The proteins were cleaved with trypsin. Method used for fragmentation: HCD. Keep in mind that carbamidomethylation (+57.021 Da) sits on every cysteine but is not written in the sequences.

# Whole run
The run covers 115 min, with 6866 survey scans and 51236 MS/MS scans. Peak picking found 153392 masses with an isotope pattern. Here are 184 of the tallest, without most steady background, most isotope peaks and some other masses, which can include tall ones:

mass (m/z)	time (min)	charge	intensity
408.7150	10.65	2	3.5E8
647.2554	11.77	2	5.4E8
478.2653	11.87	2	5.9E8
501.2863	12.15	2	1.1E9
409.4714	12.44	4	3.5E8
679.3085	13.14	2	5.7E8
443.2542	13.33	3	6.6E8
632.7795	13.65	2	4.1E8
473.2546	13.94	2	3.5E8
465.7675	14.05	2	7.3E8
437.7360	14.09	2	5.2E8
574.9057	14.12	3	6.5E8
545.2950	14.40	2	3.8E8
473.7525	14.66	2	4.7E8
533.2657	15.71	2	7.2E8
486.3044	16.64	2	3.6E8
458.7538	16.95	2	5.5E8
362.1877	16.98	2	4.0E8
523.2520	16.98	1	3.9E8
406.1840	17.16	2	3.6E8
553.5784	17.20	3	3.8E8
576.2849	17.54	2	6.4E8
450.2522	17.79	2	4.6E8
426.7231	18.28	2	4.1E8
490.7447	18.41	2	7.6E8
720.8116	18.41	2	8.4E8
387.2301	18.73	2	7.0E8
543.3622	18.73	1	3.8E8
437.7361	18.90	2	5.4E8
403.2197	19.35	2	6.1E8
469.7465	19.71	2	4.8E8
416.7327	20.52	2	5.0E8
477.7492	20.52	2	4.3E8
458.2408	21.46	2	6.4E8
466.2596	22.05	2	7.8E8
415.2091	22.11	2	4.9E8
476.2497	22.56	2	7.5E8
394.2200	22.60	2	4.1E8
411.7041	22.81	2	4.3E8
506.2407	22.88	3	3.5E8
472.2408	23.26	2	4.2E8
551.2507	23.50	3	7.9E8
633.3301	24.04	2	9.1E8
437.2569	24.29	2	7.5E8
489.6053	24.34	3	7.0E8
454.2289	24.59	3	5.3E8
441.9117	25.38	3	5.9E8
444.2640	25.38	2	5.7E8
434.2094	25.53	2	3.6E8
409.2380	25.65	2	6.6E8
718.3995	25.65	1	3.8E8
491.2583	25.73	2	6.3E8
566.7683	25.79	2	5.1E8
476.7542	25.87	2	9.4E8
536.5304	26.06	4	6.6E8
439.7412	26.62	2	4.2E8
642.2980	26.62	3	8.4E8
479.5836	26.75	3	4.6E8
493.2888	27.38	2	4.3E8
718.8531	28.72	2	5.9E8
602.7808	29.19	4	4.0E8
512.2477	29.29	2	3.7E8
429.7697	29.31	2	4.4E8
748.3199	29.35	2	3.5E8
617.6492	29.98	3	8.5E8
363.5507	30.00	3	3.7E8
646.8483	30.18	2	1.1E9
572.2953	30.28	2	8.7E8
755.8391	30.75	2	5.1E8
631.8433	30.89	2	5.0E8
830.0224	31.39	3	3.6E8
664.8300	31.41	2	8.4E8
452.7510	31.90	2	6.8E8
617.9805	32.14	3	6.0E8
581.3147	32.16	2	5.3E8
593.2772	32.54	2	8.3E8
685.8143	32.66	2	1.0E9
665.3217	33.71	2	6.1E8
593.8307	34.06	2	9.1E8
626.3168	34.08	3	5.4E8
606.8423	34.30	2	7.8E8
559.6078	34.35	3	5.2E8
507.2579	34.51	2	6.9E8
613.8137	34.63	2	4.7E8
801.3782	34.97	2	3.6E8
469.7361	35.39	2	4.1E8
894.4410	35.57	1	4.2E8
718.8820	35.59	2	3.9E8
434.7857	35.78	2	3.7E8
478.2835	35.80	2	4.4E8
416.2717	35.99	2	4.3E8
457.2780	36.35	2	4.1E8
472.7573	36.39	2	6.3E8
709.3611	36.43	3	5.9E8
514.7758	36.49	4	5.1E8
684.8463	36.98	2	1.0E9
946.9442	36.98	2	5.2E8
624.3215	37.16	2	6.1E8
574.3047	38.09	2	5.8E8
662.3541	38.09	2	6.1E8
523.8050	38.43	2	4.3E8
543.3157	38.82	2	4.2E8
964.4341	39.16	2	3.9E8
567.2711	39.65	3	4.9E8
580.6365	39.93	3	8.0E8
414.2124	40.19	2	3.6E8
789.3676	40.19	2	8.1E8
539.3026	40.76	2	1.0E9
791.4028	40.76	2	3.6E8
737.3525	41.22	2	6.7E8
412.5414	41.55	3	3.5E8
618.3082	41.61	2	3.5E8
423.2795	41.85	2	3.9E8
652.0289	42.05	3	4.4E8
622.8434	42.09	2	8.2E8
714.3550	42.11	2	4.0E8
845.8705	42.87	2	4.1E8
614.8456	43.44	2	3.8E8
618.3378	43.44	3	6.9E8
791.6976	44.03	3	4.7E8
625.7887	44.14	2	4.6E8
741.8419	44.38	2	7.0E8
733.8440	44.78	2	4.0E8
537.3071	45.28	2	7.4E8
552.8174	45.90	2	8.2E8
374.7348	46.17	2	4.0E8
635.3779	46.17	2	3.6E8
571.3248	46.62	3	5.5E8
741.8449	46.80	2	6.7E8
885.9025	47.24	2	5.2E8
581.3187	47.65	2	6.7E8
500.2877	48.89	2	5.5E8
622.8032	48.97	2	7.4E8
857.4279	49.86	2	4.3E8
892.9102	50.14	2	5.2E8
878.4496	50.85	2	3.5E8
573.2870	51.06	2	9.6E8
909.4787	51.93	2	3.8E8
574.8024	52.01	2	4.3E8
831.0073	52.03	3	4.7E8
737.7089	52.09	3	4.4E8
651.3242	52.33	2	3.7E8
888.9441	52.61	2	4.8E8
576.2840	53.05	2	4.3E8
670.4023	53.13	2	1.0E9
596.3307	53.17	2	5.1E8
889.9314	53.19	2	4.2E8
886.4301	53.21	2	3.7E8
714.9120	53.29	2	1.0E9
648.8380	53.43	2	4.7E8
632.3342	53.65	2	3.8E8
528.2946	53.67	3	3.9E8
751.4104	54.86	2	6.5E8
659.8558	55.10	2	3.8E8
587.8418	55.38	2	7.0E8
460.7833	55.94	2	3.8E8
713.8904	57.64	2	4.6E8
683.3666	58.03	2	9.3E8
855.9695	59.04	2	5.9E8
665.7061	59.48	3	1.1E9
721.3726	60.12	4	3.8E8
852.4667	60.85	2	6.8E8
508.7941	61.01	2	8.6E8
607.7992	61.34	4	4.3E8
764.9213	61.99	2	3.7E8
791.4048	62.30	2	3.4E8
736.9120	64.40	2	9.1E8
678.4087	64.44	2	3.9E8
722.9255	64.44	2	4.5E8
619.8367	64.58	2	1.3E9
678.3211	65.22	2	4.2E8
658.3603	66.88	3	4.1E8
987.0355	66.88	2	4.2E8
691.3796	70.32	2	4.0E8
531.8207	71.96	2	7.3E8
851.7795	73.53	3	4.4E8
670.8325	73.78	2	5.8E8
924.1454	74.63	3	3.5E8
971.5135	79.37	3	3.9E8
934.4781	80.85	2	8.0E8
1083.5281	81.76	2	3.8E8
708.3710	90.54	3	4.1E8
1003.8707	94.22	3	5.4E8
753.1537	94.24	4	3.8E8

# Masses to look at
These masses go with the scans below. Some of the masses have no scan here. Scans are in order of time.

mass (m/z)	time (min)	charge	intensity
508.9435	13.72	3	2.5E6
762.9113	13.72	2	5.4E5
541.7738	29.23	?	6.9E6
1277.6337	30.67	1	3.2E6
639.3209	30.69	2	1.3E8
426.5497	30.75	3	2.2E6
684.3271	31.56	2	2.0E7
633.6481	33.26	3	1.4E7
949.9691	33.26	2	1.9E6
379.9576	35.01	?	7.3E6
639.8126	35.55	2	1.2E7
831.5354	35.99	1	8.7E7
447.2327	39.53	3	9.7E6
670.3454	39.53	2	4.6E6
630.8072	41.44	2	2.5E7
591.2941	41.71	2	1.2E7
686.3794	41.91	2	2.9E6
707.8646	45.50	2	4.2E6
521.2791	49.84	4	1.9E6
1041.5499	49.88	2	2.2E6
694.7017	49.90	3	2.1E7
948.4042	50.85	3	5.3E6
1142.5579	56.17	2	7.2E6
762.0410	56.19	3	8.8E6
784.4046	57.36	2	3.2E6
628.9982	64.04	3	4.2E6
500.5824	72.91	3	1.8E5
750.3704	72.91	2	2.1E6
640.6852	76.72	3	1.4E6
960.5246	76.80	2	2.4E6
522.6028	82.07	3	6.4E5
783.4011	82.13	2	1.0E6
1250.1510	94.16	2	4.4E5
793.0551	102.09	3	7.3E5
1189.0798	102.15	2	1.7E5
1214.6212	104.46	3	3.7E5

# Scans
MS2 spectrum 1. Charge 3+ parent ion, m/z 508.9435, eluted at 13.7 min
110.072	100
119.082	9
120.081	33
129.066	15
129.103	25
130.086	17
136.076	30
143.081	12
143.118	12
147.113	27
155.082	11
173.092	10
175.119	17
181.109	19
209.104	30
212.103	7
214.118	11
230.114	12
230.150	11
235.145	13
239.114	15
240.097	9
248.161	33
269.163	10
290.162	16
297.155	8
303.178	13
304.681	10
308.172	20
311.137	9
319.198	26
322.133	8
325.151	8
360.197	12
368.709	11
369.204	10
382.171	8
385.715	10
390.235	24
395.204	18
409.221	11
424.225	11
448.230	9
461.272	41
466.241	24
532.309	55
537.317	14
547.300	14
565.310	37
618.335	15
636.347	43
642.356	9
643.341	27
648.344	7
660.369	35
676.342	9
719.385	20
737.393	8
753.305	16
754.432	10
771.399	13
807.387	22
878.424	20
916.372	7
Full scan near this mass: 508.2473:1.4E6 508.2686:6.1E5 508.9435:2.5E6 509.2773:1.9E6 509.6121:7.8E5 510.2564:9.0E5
Likeliest peptide: GIHTGVATQQAAAATK - 0.99
Peaks accounted for: y1 147.113; y2 248.161; y3 319.198; y4 390.235; y5 461.272; y6 532.309; y7 660.369; b3 308.172; b4 409.221; b5 466.241; b6 565.310; b7 636.347; b8 737.393; b8 2+ 369.204; y1-H2O 129.103; y1-NH3 130.086; y2-H2O 230.150; y7-H2O 642.356; y7-NH3 643.341; y8-NH3 771.399; y8-H2O 2+ 385.715; b3-H2O 290.162; b5-H2O 448.230; b6-H2O 547.300; b7-H2O 618.335; b8-H2O 719.385; b8-H2O 2+ 360.197; b9-H2O 2+ 424.225; a2 143.118; a6 537.317; AA internal 143.081; AT-H2O internal 155.082; AT internal 173.092; TQ-H2O internal 212.103; AAA internal 214.118; TQ internal 230.114; HT internal 239.114; HTGV internal 395.204; Imm-H 110.072

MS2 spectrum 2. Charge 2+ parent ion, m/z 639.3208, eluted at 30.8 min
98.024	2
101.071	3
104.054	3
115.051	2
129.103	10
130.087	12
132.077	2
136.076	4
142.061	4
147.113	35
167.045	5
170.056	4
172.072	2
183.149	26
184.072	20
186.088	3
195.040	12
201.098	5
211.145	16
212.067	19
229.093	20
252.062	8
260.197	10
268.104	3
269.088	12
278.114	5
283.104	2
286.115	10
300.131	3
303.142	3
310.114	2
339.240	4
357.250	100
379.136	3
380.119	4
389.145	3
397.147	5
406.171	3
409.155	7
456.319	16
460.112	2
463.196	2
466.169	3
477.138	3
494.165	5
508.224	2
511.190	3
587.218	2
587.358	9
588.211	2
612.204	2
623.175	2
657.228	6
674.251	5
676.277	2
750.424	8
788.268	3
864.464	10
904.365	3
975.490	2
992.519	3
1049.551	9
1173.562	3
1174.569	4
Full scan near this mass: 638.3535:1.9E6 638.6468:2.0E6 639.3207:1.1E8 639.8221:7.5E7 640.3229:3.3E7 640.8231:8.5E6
Likeliest peptide: NNGQNYMVPIK - 0.99
Peaks accounted for: y1 147.113; y2 260.197; y3 357.250; y4 456.319; y5 587.358; y6 750.424; y7 864.464; y8 992.519; y9 1049.551; b2 229.093; b3 286.115; y1-H2O 129.103; y1-NH3 130.087; y3-H2O 339.240; y8-NH3 975.490; b2-NH3 212.067; b3-H2O 268.104; b3-NH3 269.088; b4-NH3 397.147; b5-NH3 511.190; b6-NH3 674.251; b8-NH3 904.365; a2 201.098; NG internal 172.072; PI-CO internal 183.149; GQ internal 186.088; PI internal 211.145; NY internal 278.114; NGQ internal 300.131; QNY internal 406.171; NYM internal 409.155; GQNY internal 463.196; NYMV internal 508.224; Imm-Q 101.071; Imm-M 104.054; Imm-Y 136.076

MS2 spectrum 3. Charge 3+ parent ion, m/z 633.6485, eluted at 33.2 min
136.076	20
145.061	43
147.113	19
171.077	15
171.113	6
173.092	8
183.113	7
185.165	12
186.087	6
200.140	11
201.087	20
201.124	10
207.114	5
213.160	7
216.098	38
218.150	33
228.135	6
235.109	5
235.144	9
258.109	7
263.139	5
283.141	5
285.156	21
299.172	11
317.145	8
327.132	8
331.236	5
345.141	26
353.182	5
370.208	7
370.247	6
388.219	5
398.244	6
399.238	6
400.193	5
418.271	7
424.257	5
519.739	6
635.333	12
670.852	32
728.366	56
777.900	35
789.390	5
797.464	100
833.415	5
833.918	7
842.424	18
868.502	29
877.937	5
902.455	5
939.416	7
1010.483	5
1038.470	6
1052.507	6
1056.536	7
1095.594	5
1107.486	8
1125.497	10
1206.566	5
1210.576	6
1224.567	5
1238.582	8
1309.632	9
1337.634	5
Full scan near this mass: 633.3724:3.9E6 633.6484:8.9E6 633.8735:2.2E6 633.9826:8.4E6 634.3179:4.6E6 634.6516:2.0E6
Likeliest peptide: SGAEVDAGRPGSYYASIAK - 0.99
Peaks accounted for: y1 147.113; y2 218.150; y3 331.236; y4 418.271; y10 1056.536; y12 2+ 635.333; y13 2+ 670.852; y14 2+ 728.366; y15 2+ 777.900; y16 2+ 842.424; y17 2+ 877.937; b2 145.061; b3 216.098; b4 345.141; y2-H2O 200.140; y2-NH3 201.124; y16-H2O 2+ 833.415; b4-H2O 327.132; a4 317.145; AE-CO internal 173.092; AE internal 201.087; YA-CO internal 207.114; YA internal 235.109; GAE internal 258.109; DAGR internal 400.193; Imm-Y 136.076; y16-H2O 2+ isotope 833.918

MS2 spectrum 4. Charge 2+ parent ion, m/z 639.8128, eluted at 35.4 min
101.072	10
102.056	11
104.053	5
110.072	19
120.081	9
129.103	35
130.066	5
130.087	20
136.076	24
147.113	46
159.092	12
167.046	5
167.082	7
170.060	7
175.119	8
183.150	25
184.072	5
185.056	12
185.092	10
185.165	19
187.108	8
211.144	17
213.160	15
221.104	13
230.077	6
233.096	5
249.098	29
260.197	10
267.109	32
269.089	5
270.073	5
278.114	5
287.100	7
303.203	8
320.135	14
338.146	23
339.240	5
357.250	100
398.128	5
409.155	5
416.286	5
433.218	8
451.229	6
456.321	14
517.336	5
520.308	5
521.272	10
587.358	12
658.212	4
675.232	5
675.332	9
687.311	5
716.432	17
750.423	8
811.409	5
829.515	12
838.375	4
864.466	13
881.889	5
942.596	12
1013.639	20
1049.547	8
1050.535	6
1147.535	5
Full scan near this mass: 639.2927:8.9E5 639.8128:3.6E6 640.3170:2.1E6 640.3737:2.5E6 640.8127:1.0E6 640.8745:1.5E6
Compared with scan 2, the neutral mass is about 0.98 Da heavier. Recurring here: scan 2's y1, y2, y3, y4, y5, y6, y7 and y9. Shifted by that mass: that scan's b2 to 230.077, b3 to 287.100.
Likeliest peptide: NN(+0.98)GQNYMVPIK - 0.95; or N(+0.98)NGQNYMVPIK - 0.05
The doubt is over which residue is modified.
Peaks accounted for, taking the likeliest candidate: y1 147.113; y2 260.197; y3 357.250; y4 456.321; y5 587.358; y6 750.423; y7 864.466; y9 1049.547; b2 230.077; b3 287.100; y1-H2O 129.103; y1-NH3 130.087; y3-H2O 339.240; b3-H2O 269.089; b3-NH3 270.073; b4-NH3 398.128; b6-NH3 675.232; NYM internal 409.155; Imm-Q 101.072; Imm-M 104.053; Imm-Y 136.076

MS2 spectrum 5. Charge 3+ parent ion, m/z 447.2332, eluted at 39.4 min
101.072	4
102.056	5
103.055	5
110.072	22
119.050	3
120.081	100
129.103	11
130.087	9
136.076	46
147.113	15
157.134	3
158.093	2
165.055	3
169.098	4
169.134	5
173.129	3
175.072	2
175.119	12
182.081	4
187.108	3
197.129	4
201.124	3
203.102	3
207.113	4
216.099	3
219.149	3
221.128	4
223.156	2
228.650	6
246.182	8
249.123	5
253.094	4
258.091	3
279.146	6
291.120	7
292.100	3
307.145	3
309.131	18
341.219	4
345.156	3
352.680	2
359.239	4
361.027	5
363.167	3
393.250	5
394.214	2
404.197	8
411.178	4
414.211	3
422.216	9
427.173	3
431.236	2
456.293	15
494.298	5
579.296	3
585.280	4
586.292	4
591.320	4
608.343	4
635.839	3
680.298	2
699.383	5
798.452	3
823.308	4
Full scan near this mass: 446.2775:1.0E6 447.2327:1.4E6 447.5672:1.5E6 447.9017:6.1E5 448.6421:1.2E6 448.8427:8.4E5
Likeliest peptide: GNHIYFNTFVK - 0.99
Peaks accounted for: y1 147.113; y2 246.182; y3 393.250; y3 2+ 197.129; y4 494.298; y5 608.343; b3 309.131; b4 422.216; b5 585.280; y1-H2O 129.103; y1-NH3 130.087; y5-NH3 591.320; b3-H2O 291.120; NT internal 216.099; TF-CO internal 221.128; TF internal 249.123; FNT-H2O internal 345.156; FNT internal 363.167; HIY internal 414.211; Imm-H 110.072; Imm-F 120.081; Imm-Y 136.076

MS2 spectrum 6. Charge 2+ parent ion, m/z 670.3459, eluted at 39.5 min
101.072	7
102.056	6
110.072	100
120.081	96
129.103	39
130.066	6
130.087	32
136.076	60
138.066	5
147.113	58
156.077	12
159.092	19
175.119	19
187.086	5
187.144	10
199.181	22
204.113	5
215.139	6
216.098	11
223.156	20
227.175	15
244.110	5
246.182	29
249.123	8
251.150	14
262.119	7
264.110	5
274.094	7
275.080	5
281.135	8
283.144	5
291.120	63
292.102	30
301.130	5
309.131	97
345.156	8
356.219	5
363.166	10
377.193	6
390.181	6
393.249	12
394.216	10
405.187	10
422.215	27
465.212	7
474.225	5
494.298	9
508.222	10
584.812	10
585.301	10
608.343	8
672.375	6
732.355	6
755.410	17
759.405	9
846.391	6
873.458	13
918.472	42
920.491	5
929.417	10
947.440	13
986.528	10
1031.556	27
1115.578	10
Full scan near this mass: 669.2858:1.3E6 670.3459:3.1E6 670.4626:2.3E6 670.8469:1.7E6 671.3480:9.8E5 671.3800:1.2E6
Same neutral mass as scan 5, in a different charge state and at about the same time. The peaks in common include scan 5's b3, b4, y1, y2, y3, y4 and y5.
Likeliest peptide: GNHIYFNTFVK - 0.99
Peaks accounted for: y1 147.113; y2 246.182; y3 393.249; y4 494.298; y5 608.343; y6 755.410; y7 918.472; y8 1031.556; y9 2+ 584.812; b3 309.131; b4 422.215; b7 846.391; b8 947.440; b8 2+ 474.225; y1-H2O 129.103; y1-NH3 130.087; b3-H2O 291.120; b3-NH3 292.102; b4-NH3 405.187; b8-H2O 2+ 465.212; a3 281.135; NT internal 216.098; HI-CO internal 223.156; TF internal 249.123; HI internal 251.150; FN internal 262.119; FNT-H2O internal 345.156; FNT internal 363.166; Imm-H 110.072; Imm-F 120.081; Imm-Y 136.076

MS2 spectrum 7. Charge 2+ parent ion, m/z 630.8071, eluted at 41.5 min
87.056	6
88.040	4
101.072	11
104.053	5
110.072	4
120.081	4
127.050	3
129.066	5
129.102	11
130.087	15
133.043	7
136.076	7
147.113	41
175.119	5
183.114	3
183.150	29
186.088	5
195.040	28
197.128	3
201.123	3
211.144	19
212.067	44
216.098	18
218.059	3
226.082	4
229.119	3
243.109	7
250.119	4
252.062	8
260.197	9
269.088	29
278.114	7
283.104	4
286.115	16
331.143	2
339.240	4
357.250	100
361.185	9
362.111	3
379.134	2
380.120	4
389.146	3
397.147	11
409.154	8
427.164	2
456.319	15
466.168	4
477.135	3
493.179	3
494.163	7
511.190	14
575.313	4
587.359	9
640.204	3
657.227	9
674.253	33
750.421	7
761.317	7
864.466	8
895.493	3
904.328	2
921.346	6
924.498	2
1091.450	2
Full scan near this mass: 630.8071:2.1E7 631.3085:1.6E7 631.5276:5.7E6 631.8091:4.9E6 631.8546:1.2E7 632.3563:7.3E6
Likeliest peptide: N(-17.03)NGQNYMVPIK - 0.35; or NN(-17.03)GQNYMVPIK - 0.35
The doubt is over which residue is modified.
Peaks accounted for, taking the likeliest candidate: y1 147.113; y2 260.197; y3 357.250; y4 456.319; y5 587.359; y6 750.421; y7 864.466; b2 212.067; b3 269.088; b4 397.147; b5 511.190; b6 674.253; y1-H2O 129.102; y1-NH3 130.087; y3-H2O 339.240; b2-NH3 195.040; b3-NH3 252.062; b4-H2O 379.134; b4-NH3 380.120; b5-H2O 493.179; b5-NH3 494.163; b6-NH3 657.227; PI-CO internal 183.150; GQ internal 186.088; VP internal 197.128; PI internal 211.144; QN internal 243.109; NY-CO internal 250.119; NY internal 278.114; NYM internal 409.154; Imm-N 87.056; Imm-Q 101.072; Imm-M 104.053; Imm-Y 136.076

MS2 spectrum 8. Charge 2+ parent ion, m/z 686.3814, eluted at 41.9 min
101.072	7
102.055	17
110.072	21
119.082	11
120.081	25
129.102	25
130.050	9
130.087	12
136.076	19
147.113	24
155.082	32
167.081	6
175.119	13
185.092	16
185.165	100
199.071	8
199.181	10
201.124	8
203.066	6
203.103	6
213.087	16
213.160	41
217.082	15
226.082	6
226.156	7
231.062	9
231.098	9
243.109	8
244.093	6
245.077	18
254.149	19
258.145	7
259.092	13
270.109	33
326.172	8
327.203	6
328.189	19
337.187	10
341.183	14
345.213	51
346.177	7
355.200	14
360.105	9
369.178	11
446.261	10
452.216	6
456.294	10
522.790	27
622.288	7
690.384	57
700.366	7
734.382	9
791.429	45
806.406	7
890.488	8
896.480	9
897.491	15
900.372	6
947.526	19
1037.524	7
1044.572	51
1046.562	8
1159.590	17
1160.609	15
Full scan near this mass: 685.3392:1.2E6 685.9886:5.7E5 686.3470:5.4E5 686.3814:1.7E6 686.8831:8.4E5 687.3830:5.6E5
Likeliest peptide: LVDPGVTPFTPTK - 0.99
Peaks accounted for: y1 147.113; y3 345.213; y4 446.261; y6 690.384; y7 791.429; y9 947.526; y10 1044.572; y10 2+ 522.790; y11 1159.590; b2 213.160; b3 328.189; y1-H2O 129.102; y1-NH3 130.087; y3-H2O 327.203; a2 185.165; PG internal 155.082; DP-CO internal 185.092; VT internal 201.124; DP internal 213.087; PGV internal 254.149; GVT internal 258.145; DPG internal 270.109; TPF internal 346.177; PGVT internal 355.200; VDPG internal 369.178; Imm-F 120.081

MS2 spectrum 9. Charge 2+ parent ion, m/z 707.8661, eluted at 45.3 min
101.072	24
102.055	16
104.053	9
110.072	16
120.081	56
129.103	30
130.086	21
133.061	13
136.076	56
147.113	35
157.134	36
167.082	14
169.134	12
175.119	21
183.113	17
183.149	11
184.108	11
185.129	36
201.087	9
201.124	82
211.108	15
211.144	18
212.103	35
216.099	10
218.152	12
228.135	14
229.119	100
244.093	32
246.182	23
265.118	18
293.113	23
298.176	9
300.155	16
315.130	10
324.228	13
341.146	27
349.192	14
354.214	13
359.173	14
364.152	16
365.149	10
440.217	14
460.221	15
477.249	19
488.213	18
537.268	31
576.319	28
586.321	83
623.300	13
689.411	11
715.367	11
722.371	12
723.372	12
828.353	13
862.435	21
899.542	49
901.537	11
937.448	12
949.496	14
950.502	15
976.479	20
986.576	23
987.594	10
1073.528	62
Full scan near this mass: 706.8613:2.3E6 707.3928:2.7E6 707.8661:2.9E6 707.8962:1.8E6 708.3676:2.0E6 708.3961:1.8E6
Likeliest peptide: EVIPNFEPQDVK - 0.99
Peaks accounted for: y1 147.113; y2 246.182; y5 586.321; y6 715.367; y7 862.435; y8 976.479; y9 1073.528; y9 2+ 537.268; b2 229.119; y1-H2O 129.103; y1-NH3 130.086; b2-H2O 211.108; a1 102.055; a2 201.124; PQD internal 341.146; PNF internal 359.173; PQDV internal 440.217; PNFE internal 488.213; Imm-Q 101.072; Imm-F 120.081
Probable co-eluting peptide: IADQSPLIVQMAK, 2+, precursor 707.39. Ions: b2 185.129; y2 218.152; b3 300.155; y3 349.192; y4 477.249; y5 576.319; y8 899.542; y9 986.576

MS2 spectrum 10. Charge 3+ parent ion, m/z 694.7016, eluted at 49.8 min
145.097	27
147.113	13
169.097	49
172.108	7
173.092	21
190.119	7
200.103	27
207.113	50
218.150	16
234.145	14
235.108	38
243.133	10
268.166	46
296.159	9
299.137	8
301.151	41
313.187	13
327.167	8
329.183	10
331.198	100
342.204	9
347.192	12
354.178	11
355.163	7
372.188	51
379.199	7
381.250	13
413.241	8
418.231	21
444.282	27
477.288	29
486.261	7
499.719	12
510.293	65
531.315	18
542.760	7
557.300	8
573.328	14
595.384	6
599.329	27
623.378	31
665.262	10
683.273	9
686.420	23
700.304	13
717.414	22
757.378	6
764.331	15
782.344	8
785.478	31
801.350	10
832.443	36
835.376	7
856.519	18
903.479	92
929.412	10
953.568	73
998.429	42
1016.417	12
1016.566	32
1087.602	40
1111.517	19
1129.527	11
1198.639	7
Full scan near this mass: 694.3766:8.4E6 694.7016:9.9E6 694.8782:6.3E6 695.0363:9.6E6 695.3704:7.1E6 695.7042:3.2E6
Likeliest peptide: YAVDNHTQSIPAVLEIPSK - 0.99
Peaks accounted for: y1 147.113; y2 234.145; y3 331.198; y4 444.282; y5 573.328; y7 785.478; y8 856.519; y9 953.568; y9 2+ 477.288; b2 235.108; b6 700.304; b7 801.350; b8 929.412; b10 1129.527; y3-H2O 313.187; b6-NH3 683.273; b9-H2O 998.429; b9-H2O 2+ 499.719; b10-H2O 1111.517; a2 207.113; PAV internal 268.166; QSI internal 329.183; VLE internal 342.204; IPAV internal 381.250; AVLE internal 413.241; PAVLE internal 510.293; PAVLEI internal 623.378

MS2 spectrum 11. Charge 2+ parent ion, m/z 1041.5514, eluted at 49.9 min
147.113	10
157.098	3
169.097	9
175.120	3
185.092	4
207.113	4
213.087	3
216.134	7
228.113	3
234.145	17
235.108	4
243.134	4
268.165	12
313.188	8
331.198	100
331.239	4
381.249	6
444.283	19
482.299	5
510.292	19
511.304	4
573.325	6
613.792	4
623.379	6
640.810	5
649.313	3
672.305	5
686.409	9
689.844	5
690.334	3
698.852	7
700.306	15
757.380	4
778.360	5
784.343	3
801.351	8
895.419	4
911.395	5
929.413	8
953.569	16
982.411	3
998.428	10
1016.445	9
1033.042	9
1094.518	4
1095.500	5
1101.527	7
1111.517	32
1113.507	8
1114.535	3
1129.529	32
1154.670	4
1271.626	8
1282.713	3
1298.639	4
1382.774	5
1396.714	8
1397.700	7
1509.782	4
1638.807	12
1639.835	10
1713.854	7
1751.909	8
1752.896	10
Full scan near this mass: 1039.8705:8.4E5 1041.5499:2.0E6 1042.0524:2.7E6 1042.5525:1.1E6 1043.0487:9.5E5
Same neutral mass as scan 10, in a different charge state and at about the same time. Shared peaks include scan 10's b8, b10, y1, y2, y3, y4, y5 and y9.
Likeliest peptide: YAVDNHTQSIPAVLEIPSK - 0.99
Peaks accounted for: y1 147.113; y2 234.145; y3 331.198; y4 444.283; y5 573.325; y6 686.409; y9 953.569; b2 235.108; b6 700.306; b7 801.351; b8 929.413; b9 1016.445; b10 1129.529; b11 2+ 613.792; b12 2+ 649.313; b13 2+ 698.852; b14 1509.782; b15 1638.807; b16 1751.909; y2-H2O 216.134; y3-H2O 313.188; b8-H2O 911.395; b9-H2O 998.428; b10-H2O 1111.517; b13-H2O 2+ 689.844; b13-NH3 2+ 690.334; a2 207.113; a10 1101.527; precursor-NH3 2+ 1033.042; PS-CO internal 157.098; PA internal 169.097; PS internal 185.092; LE internal 243.134; PAV internal 268.165; IPAV internal 381.249; PAVLE internal 510.292; PAVLEI internal 623.379

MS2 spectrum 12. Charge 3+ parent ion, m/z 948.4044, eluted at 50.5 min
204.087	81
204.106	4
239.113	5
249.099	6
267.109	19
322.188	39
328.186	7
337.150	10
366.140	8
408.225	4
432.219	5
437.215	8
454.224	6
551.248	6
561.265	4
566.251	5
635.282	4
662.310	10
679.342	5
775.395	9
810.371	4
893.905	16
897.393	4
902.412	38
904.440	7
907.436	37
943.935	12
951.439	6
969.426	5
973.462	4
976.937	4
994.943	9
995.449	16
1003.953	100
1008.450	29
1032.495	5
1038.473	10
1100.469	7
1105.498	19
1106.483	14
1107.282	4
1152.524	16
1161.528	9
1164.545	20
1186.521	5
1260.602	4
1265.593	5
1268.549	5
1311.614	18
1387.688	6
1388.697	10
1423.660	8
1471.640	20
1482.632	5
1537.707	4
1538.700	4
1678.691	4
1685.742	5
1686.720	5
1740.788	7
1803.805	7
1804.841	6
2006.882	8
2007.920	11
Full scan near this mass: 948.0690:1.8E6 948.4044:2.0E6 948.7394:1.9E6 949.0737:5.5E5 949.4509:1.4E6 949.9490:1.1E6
Likeliest peptide: HENGTINMPMIEDFR carrying about 1038 Da of N-glycan of unsettled composition, taking the precursor as the M+1 isotope peak - 0.90
Peaks accounted for: y2 322.188; y3 437.215; y4 566.251; y5 679.342; y6 810.371; y7 907.436; y7 2+ 454.224; y8 1038.473; y9 1152.524; y10 1265.593; y12 1423.660; y13 1537.707; b2 267.109; b8 897.393; b13 1482.632; y5-NH3 662.310; b2-H2O 249.099; b6-NH3 635.282; a2 239.113; oxonium HexNAc 204.087; oxonium HexHexNAc 366.140; Y0 2+ 902.412; Y1 2+ 1003.953; Y2 2+ 1105.498; Y3 2+ 1186.521; Y0 1803.805; Y1 2006.882; y13 isotope 1538.700

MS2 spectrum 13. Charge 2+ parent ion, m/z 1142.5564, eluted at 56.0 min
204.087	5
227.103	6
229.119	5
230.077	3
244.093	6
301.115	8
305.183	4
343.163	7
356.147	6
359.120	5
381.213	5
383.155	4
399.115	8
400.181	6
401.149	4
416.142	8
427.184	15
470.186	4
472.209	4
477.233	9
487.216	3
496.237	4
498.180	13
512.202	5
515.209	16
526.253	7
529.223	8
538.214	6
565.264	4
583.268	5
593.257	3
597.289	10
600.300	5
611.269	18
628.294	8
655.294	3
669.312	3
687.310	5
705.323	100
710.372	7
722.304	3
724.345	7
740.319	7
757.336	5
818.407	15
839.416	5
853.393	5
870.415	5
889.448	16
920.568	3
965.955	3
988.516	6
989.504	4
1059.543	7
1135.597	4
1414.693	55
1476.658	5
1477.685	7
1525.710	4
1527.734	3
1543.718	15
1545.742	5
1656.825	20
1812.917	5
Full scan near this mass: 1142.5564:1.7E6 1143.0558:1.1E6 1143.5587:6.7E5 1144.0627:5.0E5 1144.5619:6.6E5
Likeliest peptide: IDNEGVIEPEEAVALPMGDSAK - 0.99
Peaks accounted for: y3 305.183; y5 477.233; y7 705.323; y8 818.407; y9 889.448; y10 988.516; y11 1059.543; y14 1414.693; y15 1543.718; y16 1656.825; y18 1812.917; b2 229.119; b3 343.163; b4 472.209; b5 529.223; b6 628.294; b8 870.415; y7-H2O 687.310; y15-H2O 1525.710; b5-NH3 512.202; b6-NH3 611.269; b7-NH3 724.345; b8-NH3 853.393; a6 600.300; EP internal 227.103; DN internal 230.077; NE internal 244.093; NEG internal 301.115; EPE internal 356.147; DNE internal 359.120; NEGV internal 400.181; PMGD internal 401.149; DNEG internal 416.142; PEEA internal 427.184; PEEAV internal 526.253; PEEAVA internal 597.289

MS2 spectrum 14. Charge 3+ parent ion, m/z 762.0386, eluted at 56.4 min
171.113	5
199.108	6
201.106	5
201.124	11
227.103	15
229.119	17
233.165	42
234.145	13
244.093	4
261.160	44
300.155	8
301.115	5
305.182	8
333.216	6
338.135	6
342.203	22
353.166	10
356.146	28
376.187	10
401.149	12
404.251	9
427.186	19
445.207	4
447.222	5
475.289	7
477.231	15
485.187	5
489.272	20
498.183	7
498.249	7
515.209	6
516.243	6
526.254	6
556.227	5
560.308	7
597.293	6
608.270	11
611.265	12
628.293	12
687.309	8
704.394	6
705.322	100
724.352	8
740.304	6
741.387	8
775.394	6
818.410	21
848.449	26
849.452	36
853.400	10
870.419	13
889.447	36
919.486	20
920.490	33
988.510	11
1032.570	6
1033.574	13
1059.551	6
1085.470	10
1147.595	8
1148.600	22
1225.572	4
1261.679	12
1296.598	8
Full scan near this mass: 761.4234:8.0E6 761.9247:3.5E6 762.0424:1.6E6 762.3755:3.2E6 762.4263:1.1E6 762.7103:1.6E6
The same neutral mass as scan 13, at another charge and at about the same time. The peaks in common include that scan's b8, y3, y5, y7, y8, y9, y10 and y11.
Likeliest peptide: IDNEGVIEPEEAVALPMGDSAK - 0.99
Peaks accounted for: y3 305.182; y5 477.231; y6 608.270; y7 705.322; y7 2+ 353.166; y8 818.410; y9 889.447; y10 988.510; y11 1059.551; b2 229.119; b6 628.293; b7 741.387; b8 870.419; b11 1225.572; b12 1296.598; y7-H2O 687.309; b6-NH3 611.265; b7-NH3 724.352; b8-NH3 853.400; a2 201.124; EAV internal 300.155; NEG internal 301.115; EPE-H2O internal 338.135; VIE internal 342.203; EPE internal 356.146; PMGD internal 401.149; PEEA internal 427.186; EPEE internal 485.187; PEEAV internal 526.254; PEEAVA internal 597.293
Probable co-eluting peptide: FLIDLASGGTAAAVSK, 2+, precursor 760.92. Ions: y2 234.145; b2 261.160; y3 333.216; y4 404.251; y5 475.289; b4 489.272; y8 704.394; y10 848.449; y11 919.486; y12 1032.570; y13 1147.595

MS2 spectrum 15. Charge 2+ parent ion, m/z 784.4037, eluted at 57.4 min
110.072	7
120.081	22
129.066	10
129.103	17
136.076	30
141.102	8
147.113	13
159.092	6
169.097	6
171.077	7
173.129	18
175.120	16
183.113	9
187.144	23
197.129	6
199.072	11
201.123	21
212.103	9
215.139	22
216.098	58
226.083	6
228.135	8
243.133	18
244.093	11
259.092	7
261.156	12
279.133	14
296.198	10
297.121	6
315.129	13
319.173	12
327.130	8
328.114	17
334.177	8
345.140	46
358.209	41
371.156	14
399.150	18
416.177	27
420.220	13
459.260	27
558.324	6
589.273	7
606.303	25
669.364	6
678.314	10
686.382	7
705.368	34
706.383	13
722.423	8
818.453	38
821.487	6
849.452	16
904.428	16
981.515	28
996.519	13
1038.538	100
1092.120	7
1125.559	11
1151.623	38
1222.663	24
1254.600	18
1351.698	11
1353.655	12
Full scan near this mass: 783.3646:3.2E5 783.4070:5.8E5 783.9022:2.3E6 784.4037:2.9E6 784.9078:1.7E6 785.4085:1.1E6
Likeliest peptide: LSIEEFYQVTPNK - 0.99
Peaks accounted for: y1 147.113; y2 261.156; y3 358.209; y4 459.260; y5 558.324; y6 686.382; y7 849.452; y8 996.519; y9 1125.559; y10 1254.600; b2 201.123; y1-H2O 129.103; y6-NH3 669.364; b2-H2O 183.113; b3-H2O 296.198; a2 173.129; Imm-F 120.081; Imm-Y 136.076
Probable co-eluting peptide: TNEALGYIVWTGSR, 2+, precursor 783.90. Ions: y1 175.120; b2 216.098; y3 319.173; b3 345.140; b4 416.177; y4 420.220; y5 606.303; y6 705.368; y7 818.453; y8 981.515; y9 1038.538; y10 1151.623; y11 1222.663; y12 1351.698

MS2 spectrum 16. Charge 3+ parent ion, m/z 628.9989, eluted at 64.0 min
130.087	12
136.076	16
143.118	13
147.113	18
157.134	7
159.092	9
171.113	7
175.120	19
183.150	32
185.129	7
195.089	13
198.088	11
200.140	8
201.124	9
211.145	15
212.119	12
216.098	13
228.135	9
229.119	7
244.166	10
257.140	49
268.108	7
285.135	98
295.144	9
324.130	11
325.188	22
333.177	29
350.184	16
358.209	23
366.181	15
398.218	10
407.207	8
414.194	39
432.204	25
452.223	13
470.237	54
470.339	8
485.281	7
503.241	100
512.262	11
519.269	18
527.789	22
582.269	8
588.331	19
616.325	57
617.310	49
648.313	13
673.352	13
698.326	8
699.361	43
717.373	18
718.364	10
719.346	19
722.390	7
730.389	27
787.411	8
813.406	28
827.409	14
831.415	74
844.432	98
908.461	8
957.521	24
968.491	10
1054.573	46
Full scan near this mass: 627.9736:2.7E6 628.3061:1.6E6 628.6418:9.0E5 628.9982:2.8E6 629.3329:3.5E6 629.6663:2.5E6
Likeliest peptide: HFFAITNPLNLFHGEK - 0.99
Peaks accounted for: y1 147.113; y3 333.177; y4 470.237; y5 617.310; y6 730.389; y7 844.432; y8 957.521; y9 1054.573; y9 2+ 527.789; b2 285.135; b3 432.204; b4 503.241; b5 616.325; b6 717.373; b7 831.415; y1-NH3 130.087; y4-H2O 452.223; y7-NH3 827.409; b3-H2O 414.194; b6-H2O 699.361; b6-H2O 2+ 350.184; b7-H2O 813.406; b7-H2O 2+ 407.207; a2 257.140; a5 588.331; AI-CO internal 157.134; PL-CO internal 183.150; AI internal 185.129; HG internal 195.089; TN-H2O internal 198.088; LN-CO internal 200.140; PL internal 211.145; TN internal 216.098; LN internal 228.135; FF internal 295.144; HGE internal 324.130; NPL internal 325.188; FFA internal 366.181; LFH internal 398.218; NLFH internal 512.262

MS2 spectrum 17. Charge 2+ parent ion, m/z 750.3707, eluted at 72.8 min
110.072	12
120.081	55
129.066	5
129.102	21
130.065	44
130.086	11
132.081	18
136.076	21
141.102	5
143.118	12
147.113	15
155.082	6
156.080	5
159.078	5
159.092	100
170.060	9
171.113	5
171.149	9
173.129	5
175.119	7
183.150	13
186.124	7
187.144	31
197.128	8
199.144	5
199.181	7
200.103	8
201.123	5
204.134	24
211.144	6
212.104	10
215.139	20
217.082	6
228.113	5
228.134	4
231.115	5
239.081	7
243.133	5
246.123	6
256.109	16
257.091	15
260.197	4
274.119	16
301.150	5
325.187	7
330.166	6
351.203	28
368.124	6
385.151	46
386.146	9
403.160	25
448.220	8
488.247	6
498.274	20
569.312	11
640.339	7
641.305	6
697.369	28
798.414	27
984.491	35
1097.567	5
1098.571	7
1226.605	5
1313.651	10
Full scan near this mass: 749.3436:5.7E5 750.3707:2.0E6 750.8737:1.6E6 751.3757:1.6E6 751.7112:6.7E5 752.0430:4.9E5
Likeliest peptide: WSEIWTGAAFFGK - 0.99
Peaks accounted for: y1 147.113; y2 204.134; y3 351.203; y4 498.274; y5 569.312; y6 640.339; y7 697.369; y8 798.414; y9 984.491; y10 1097.567; y11 1226.605; y12 1313.651; b2 274.119; b3 403.160; y1-H2O 129.102; y1-NH3 130.086; y2-H2O 186.124; b2-H2O 256.109; b3-H2O 385.151; a2 246.123; GA internal 129.066; GAA internal 200.103; EI-CO internal 215.139; SE internal 217.082; EI internal 243.133; TGAA internal 301.150; SEI internal 330.166; Imm-F 120.081; Imm-W 159.092

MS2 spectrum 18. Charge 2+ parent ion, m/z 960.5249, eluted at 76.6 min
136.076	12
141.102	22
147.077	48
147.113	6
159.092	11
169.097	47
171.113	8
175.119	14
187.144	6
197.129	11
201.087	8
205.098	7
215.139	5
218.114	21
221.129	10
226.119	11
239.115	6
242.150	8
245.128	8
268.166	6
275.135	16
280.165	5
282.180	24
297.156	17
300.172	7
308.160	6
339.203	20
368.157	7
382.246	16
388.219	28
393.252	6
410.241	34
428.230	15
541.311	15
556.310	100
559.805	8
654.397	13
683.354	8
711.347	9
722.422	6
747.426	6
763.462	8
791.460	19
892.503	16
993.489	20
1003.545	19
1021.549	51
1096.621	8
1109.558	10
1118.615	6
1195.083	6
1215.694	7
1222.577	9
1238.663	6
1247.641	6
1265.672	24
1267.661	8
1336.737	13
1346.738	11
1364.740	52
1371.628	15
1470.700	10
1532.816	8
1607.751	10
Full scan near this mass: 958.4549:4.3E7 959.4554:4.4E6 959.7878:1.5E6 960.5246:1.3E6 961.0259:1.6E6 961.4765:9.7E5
Likeliest peptide: LWQLLHTEPFVPALGAQ - 0.99
Peaks accounted for: y1 147.077; y2 218.114; y3 275.135; y4 388.219; y6 556.310; b2 300.172; b3 428.230; b4 541.311; b5 654.397; b6 791.460; b7 892.503; b8 1021.549; b9 2+ 559.805; b10 1265.672; b11 1364.740; b13 1532.816; y2-NH3 201.087; b8-H2O 1003.545; b11-H2O 1346.738; a6 763.462; a11 1336.737; PA-CO internal 141.102; PA internal 169.097; LG internal 171.113; VP internal 197.129; HT internal 239.115; QL internal 242.150; PF internal 245.128; VPA internal 268.166; PAL internal 282.180; PALG internal 339.203; HTE internal 368.157; PALGA internal 410.241; Imm-W 159.092

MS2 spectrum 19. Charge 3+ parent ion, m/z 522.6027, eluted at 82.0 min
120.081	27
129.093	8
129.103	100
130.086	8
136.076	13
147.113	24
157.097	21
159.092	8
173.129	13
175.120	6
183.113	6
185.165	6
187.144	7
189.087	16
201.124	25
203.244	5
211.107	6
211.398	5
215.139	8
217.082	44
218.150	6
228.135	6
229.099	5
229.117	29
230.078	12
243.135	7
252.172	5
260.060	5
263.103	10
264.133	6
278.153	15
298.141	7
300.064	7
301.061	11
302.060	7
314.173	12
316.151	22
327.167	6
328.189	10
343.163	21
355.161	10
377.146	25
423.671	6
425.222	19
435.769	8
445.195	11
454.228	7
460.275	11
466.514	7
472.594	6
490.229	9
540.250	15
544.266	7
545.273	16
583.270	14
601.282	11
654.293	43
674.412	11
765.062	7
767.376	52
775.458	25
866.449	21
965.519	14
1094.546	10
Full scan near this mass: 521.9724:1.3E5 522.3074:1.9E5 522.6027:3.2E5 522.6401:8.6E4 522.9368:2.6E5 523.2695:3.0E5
Likeliest peptide: GVSEVEVVINDFMK - 0.99
Peaks accounted for: y1 147.113; y2 278.153; y3 425.222; y4 540.250; y5 654.293; y6 767.376; y7 866.449; y8 965.519; y9 1094.546; b2 157.097; b6 601.282; y1-NH3 130.086; b4-H2O 355.161; b5-H2O 454.228; b6-H2O 583.270; a2 129.103; SE-CO internal 189.087; EV-CO internal 201.124; EV-H2O internal 211.107; SE internal 217.082; IN internal 228.135; EV internal 229.117; ND internal 230.078; DF internal 263.103; VSE-H2O internal 298.141; VSE internal 316.151; VEV internal 328.189; IND internal 343.163; NDF internal 377.146; SEVE internal 445.195; INDF internal 490.229; Imm-F 120.081

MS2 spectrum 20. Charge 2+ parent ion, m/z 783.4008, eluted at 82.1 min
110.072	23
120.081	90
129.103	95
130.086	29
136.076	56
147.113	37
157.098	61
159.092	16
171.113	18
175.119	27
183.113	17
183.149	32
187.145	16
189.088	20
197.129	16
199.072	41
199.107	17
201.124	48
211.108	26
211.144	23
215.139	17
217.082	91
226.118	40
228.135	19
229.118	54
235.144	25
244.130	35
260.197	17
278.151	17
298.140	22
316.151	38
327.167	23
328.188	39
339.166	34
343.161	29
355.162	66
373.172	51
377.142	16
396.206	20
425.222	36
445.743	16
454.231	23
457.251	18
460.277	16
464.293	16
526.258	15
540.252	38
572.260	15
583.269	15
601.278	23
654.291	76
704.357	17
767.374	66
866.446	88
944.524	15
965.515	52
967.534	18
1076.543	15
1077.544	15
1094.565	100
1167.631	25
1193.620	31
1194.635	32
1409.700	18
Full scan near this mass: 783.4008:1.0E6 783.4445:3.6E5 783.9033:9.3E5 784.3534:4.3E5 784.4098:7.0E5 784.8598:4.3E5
The same neutral mass as scan 19, at another charge and at about the same time. The peaks in common include that scan's y2, y3, y4, y5, y6, y7, y8 and y9.
Likeliest peptide: GVSEVEVVINDFMK - 0.99
Peaks accounted for: y1 147.113; y2 278.151; y3 425.222; y4 540.252; y5 654.291; y6 767.374; y7 866.446; y8 965.515; y9 1094.565; y10 1193.620; y12 1409.700; b2 157.098; b3 244.130; b4 373.172; b6 601.278; y1-NH3 130.086; y9-H2O 1076.543; y9-NH3 1077.544; b3-H2O 226.118; b4-H2O 355.162; b5-H2O 454.231; b6-H2O 583.269; a2 129.103; SE-CO internal 189.088; SE-H2O internal 199.072; EV-CO internal 201.124; EV-H2O internal 211.108; SE internal 217.082; IN internal 228.135; EV internal 229.118; VSE-H2O internal 298.140; VSE internal 316.151; VEV internal 328.188; IND internal 343.161; Imm-F 120.081

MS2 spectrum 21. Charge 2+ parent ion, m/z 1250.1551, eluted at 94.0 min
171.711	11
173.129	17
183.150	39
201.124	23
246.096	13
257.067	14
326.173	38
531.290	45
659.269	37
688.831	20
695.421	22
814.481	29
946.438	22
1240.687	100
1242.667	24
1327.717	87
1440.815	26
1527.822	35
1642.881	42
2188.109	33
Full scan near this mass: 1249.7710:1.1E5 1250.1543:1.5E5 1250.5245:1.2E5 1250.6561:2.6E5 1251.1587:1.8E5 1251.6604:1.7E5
Likeliest peptide: SLIPIDSMDSLSPLTDAVIGDIAR - 0.90
Peaks accounted for: y5 531.290; y8 814.481; y12 1240.687; y13 1327.717; y14 1440.815; y15 1527.822; y16 1642.881; b2 201.124; a2 173.129; PID internal 326.173; PIDSMD internal 659.269

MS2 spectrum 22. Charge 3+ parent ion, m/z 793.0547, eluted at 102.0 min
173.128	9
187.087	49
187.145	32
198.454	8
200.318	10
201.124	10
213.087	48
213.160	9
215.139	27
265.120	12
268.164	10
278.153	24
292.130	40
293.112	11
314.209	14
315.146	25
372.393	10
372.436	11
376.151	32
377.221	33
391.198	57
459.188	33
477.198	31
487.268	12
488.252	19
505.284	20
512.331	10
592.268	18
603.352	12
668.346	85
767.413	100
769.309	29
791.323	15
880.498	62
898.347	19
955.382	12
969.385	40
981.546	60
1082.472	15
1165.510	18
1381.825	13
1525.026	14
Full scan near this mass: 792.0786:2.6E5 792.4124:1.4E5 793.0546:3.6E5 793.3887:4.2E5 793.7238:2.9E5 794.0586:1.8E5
Likeliest peptide: GAWPDYTYEEALTLVYQVMK - 0.90
Peaks accounted for: y2 278.153; y3 377.221; y4 505.284; y5 668.346; y6 767.413; y7 880.498; y8 981.546; b3 315.146; y4-H2O 487.268; y4-NH3 488.252; TLV internal 314.209; PDY internal 376.151; VYQ internal 391.198; PDYT internal 477.198; PDYTYE internal 769.309

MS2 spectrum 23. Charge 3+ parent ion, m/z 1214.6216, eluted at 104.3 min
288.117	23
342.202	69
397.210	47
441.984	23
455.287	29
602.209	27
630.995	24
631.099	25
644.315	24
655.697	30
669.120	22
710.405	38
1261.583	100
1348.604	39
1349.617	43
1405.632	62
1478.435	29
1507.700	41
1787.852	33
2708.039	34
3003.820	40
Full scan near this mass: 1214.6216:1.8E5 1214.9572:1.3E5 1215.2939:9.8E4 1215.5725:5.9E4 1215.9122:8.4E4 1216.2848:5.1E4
Likeliest peptide: DLIIPLADVLTPNAFELGELTGSPIETEEDCLR as its M+1 isotope - 0.60
Peaks accounted for: y10 1261.583; y11 1348.604; y12 1405.632; b3 342.202; b4 455.287; PLAD internal 397.210; y11 isotope 1349.617

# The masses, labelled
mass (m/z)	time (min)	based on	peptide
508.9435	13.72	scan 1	GIHTGVATQQAAAATK
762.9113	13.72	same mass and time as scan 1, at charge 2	GIHTGVATQQAAAATK
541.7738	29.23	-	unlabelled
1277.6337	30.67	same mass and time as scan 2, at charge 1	NNGQNYMVPIK
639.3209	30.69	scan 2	NNGQNYMVPIK
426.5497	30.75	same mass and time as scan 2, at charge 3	NNGQNYMVPIK
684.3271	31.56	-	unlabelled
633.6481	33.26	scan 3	SGAEVDAGRPGSYYASIAK
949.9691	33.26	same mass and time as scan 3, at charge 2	SGAEVDAGRPGSYYASIAK
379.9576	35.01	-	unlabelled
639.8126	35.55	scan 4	NN(+0.98)GQNYMVPIK (site uncertain)
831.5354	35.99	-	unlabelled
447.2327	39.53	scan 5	GNHIYFNTFVK
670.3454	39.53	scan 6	GNHIYFNTFVK
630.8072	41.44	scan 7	N(-17.03)NGQNYMVPIK (only a guess)
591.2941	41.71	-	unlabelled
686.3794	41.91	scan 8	LVDPGVTPFTPTK
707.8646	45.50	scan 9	EVIPNFEPQDVK
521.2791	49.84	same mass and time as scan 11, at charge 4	YAVDNHTQSIPAVLEIPSK
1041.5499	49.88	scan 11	YAVDNHTQSIPAVLEIPSK
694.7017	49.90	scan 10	YAVDNHTQSIPAVLEIPSK
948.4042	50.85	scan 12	HENGTINMPMIEDFR carrying about 1038 Da of N-glycan of unsettled composition, taking the precursor as the M+1 isotope peak
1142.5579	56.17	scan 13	IDNEGVIEPEEAVALPMGDSAK
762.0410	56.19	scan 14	IDNEGVIEPEEAVALPMGDSAK
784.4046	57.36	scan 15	LSIEEFYQVTPNK
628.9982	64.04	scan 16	HFFAITNPLNLFHGEK
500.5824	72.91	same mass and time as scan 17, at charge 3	WSEIWTGAAFFGK
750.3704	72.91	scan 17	WSEIWTGAAFFGK
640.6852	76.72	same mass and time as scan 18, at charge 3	LWQLLHTEPFVPALGAQ
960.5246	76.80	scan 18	LWQLLHTEPFVPALGAQ
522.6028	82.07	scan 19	GVSEVEVVINDFMK
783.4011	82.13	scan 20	GVSEVEVVINDFMK
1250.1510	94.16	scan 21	SLIPIDSMDSLSPLTDAVIGDIAR
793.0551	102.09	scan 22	GAWPDYTYEEALTLVYQVMK
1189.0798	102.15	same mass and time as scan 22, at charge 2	GAWPDYTYEEALTLVYQVMK
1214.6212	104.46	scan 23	DLIIPLADVLTPNAFELGELTGSPIETEEDCLR as its M+1 isotope (uncertain)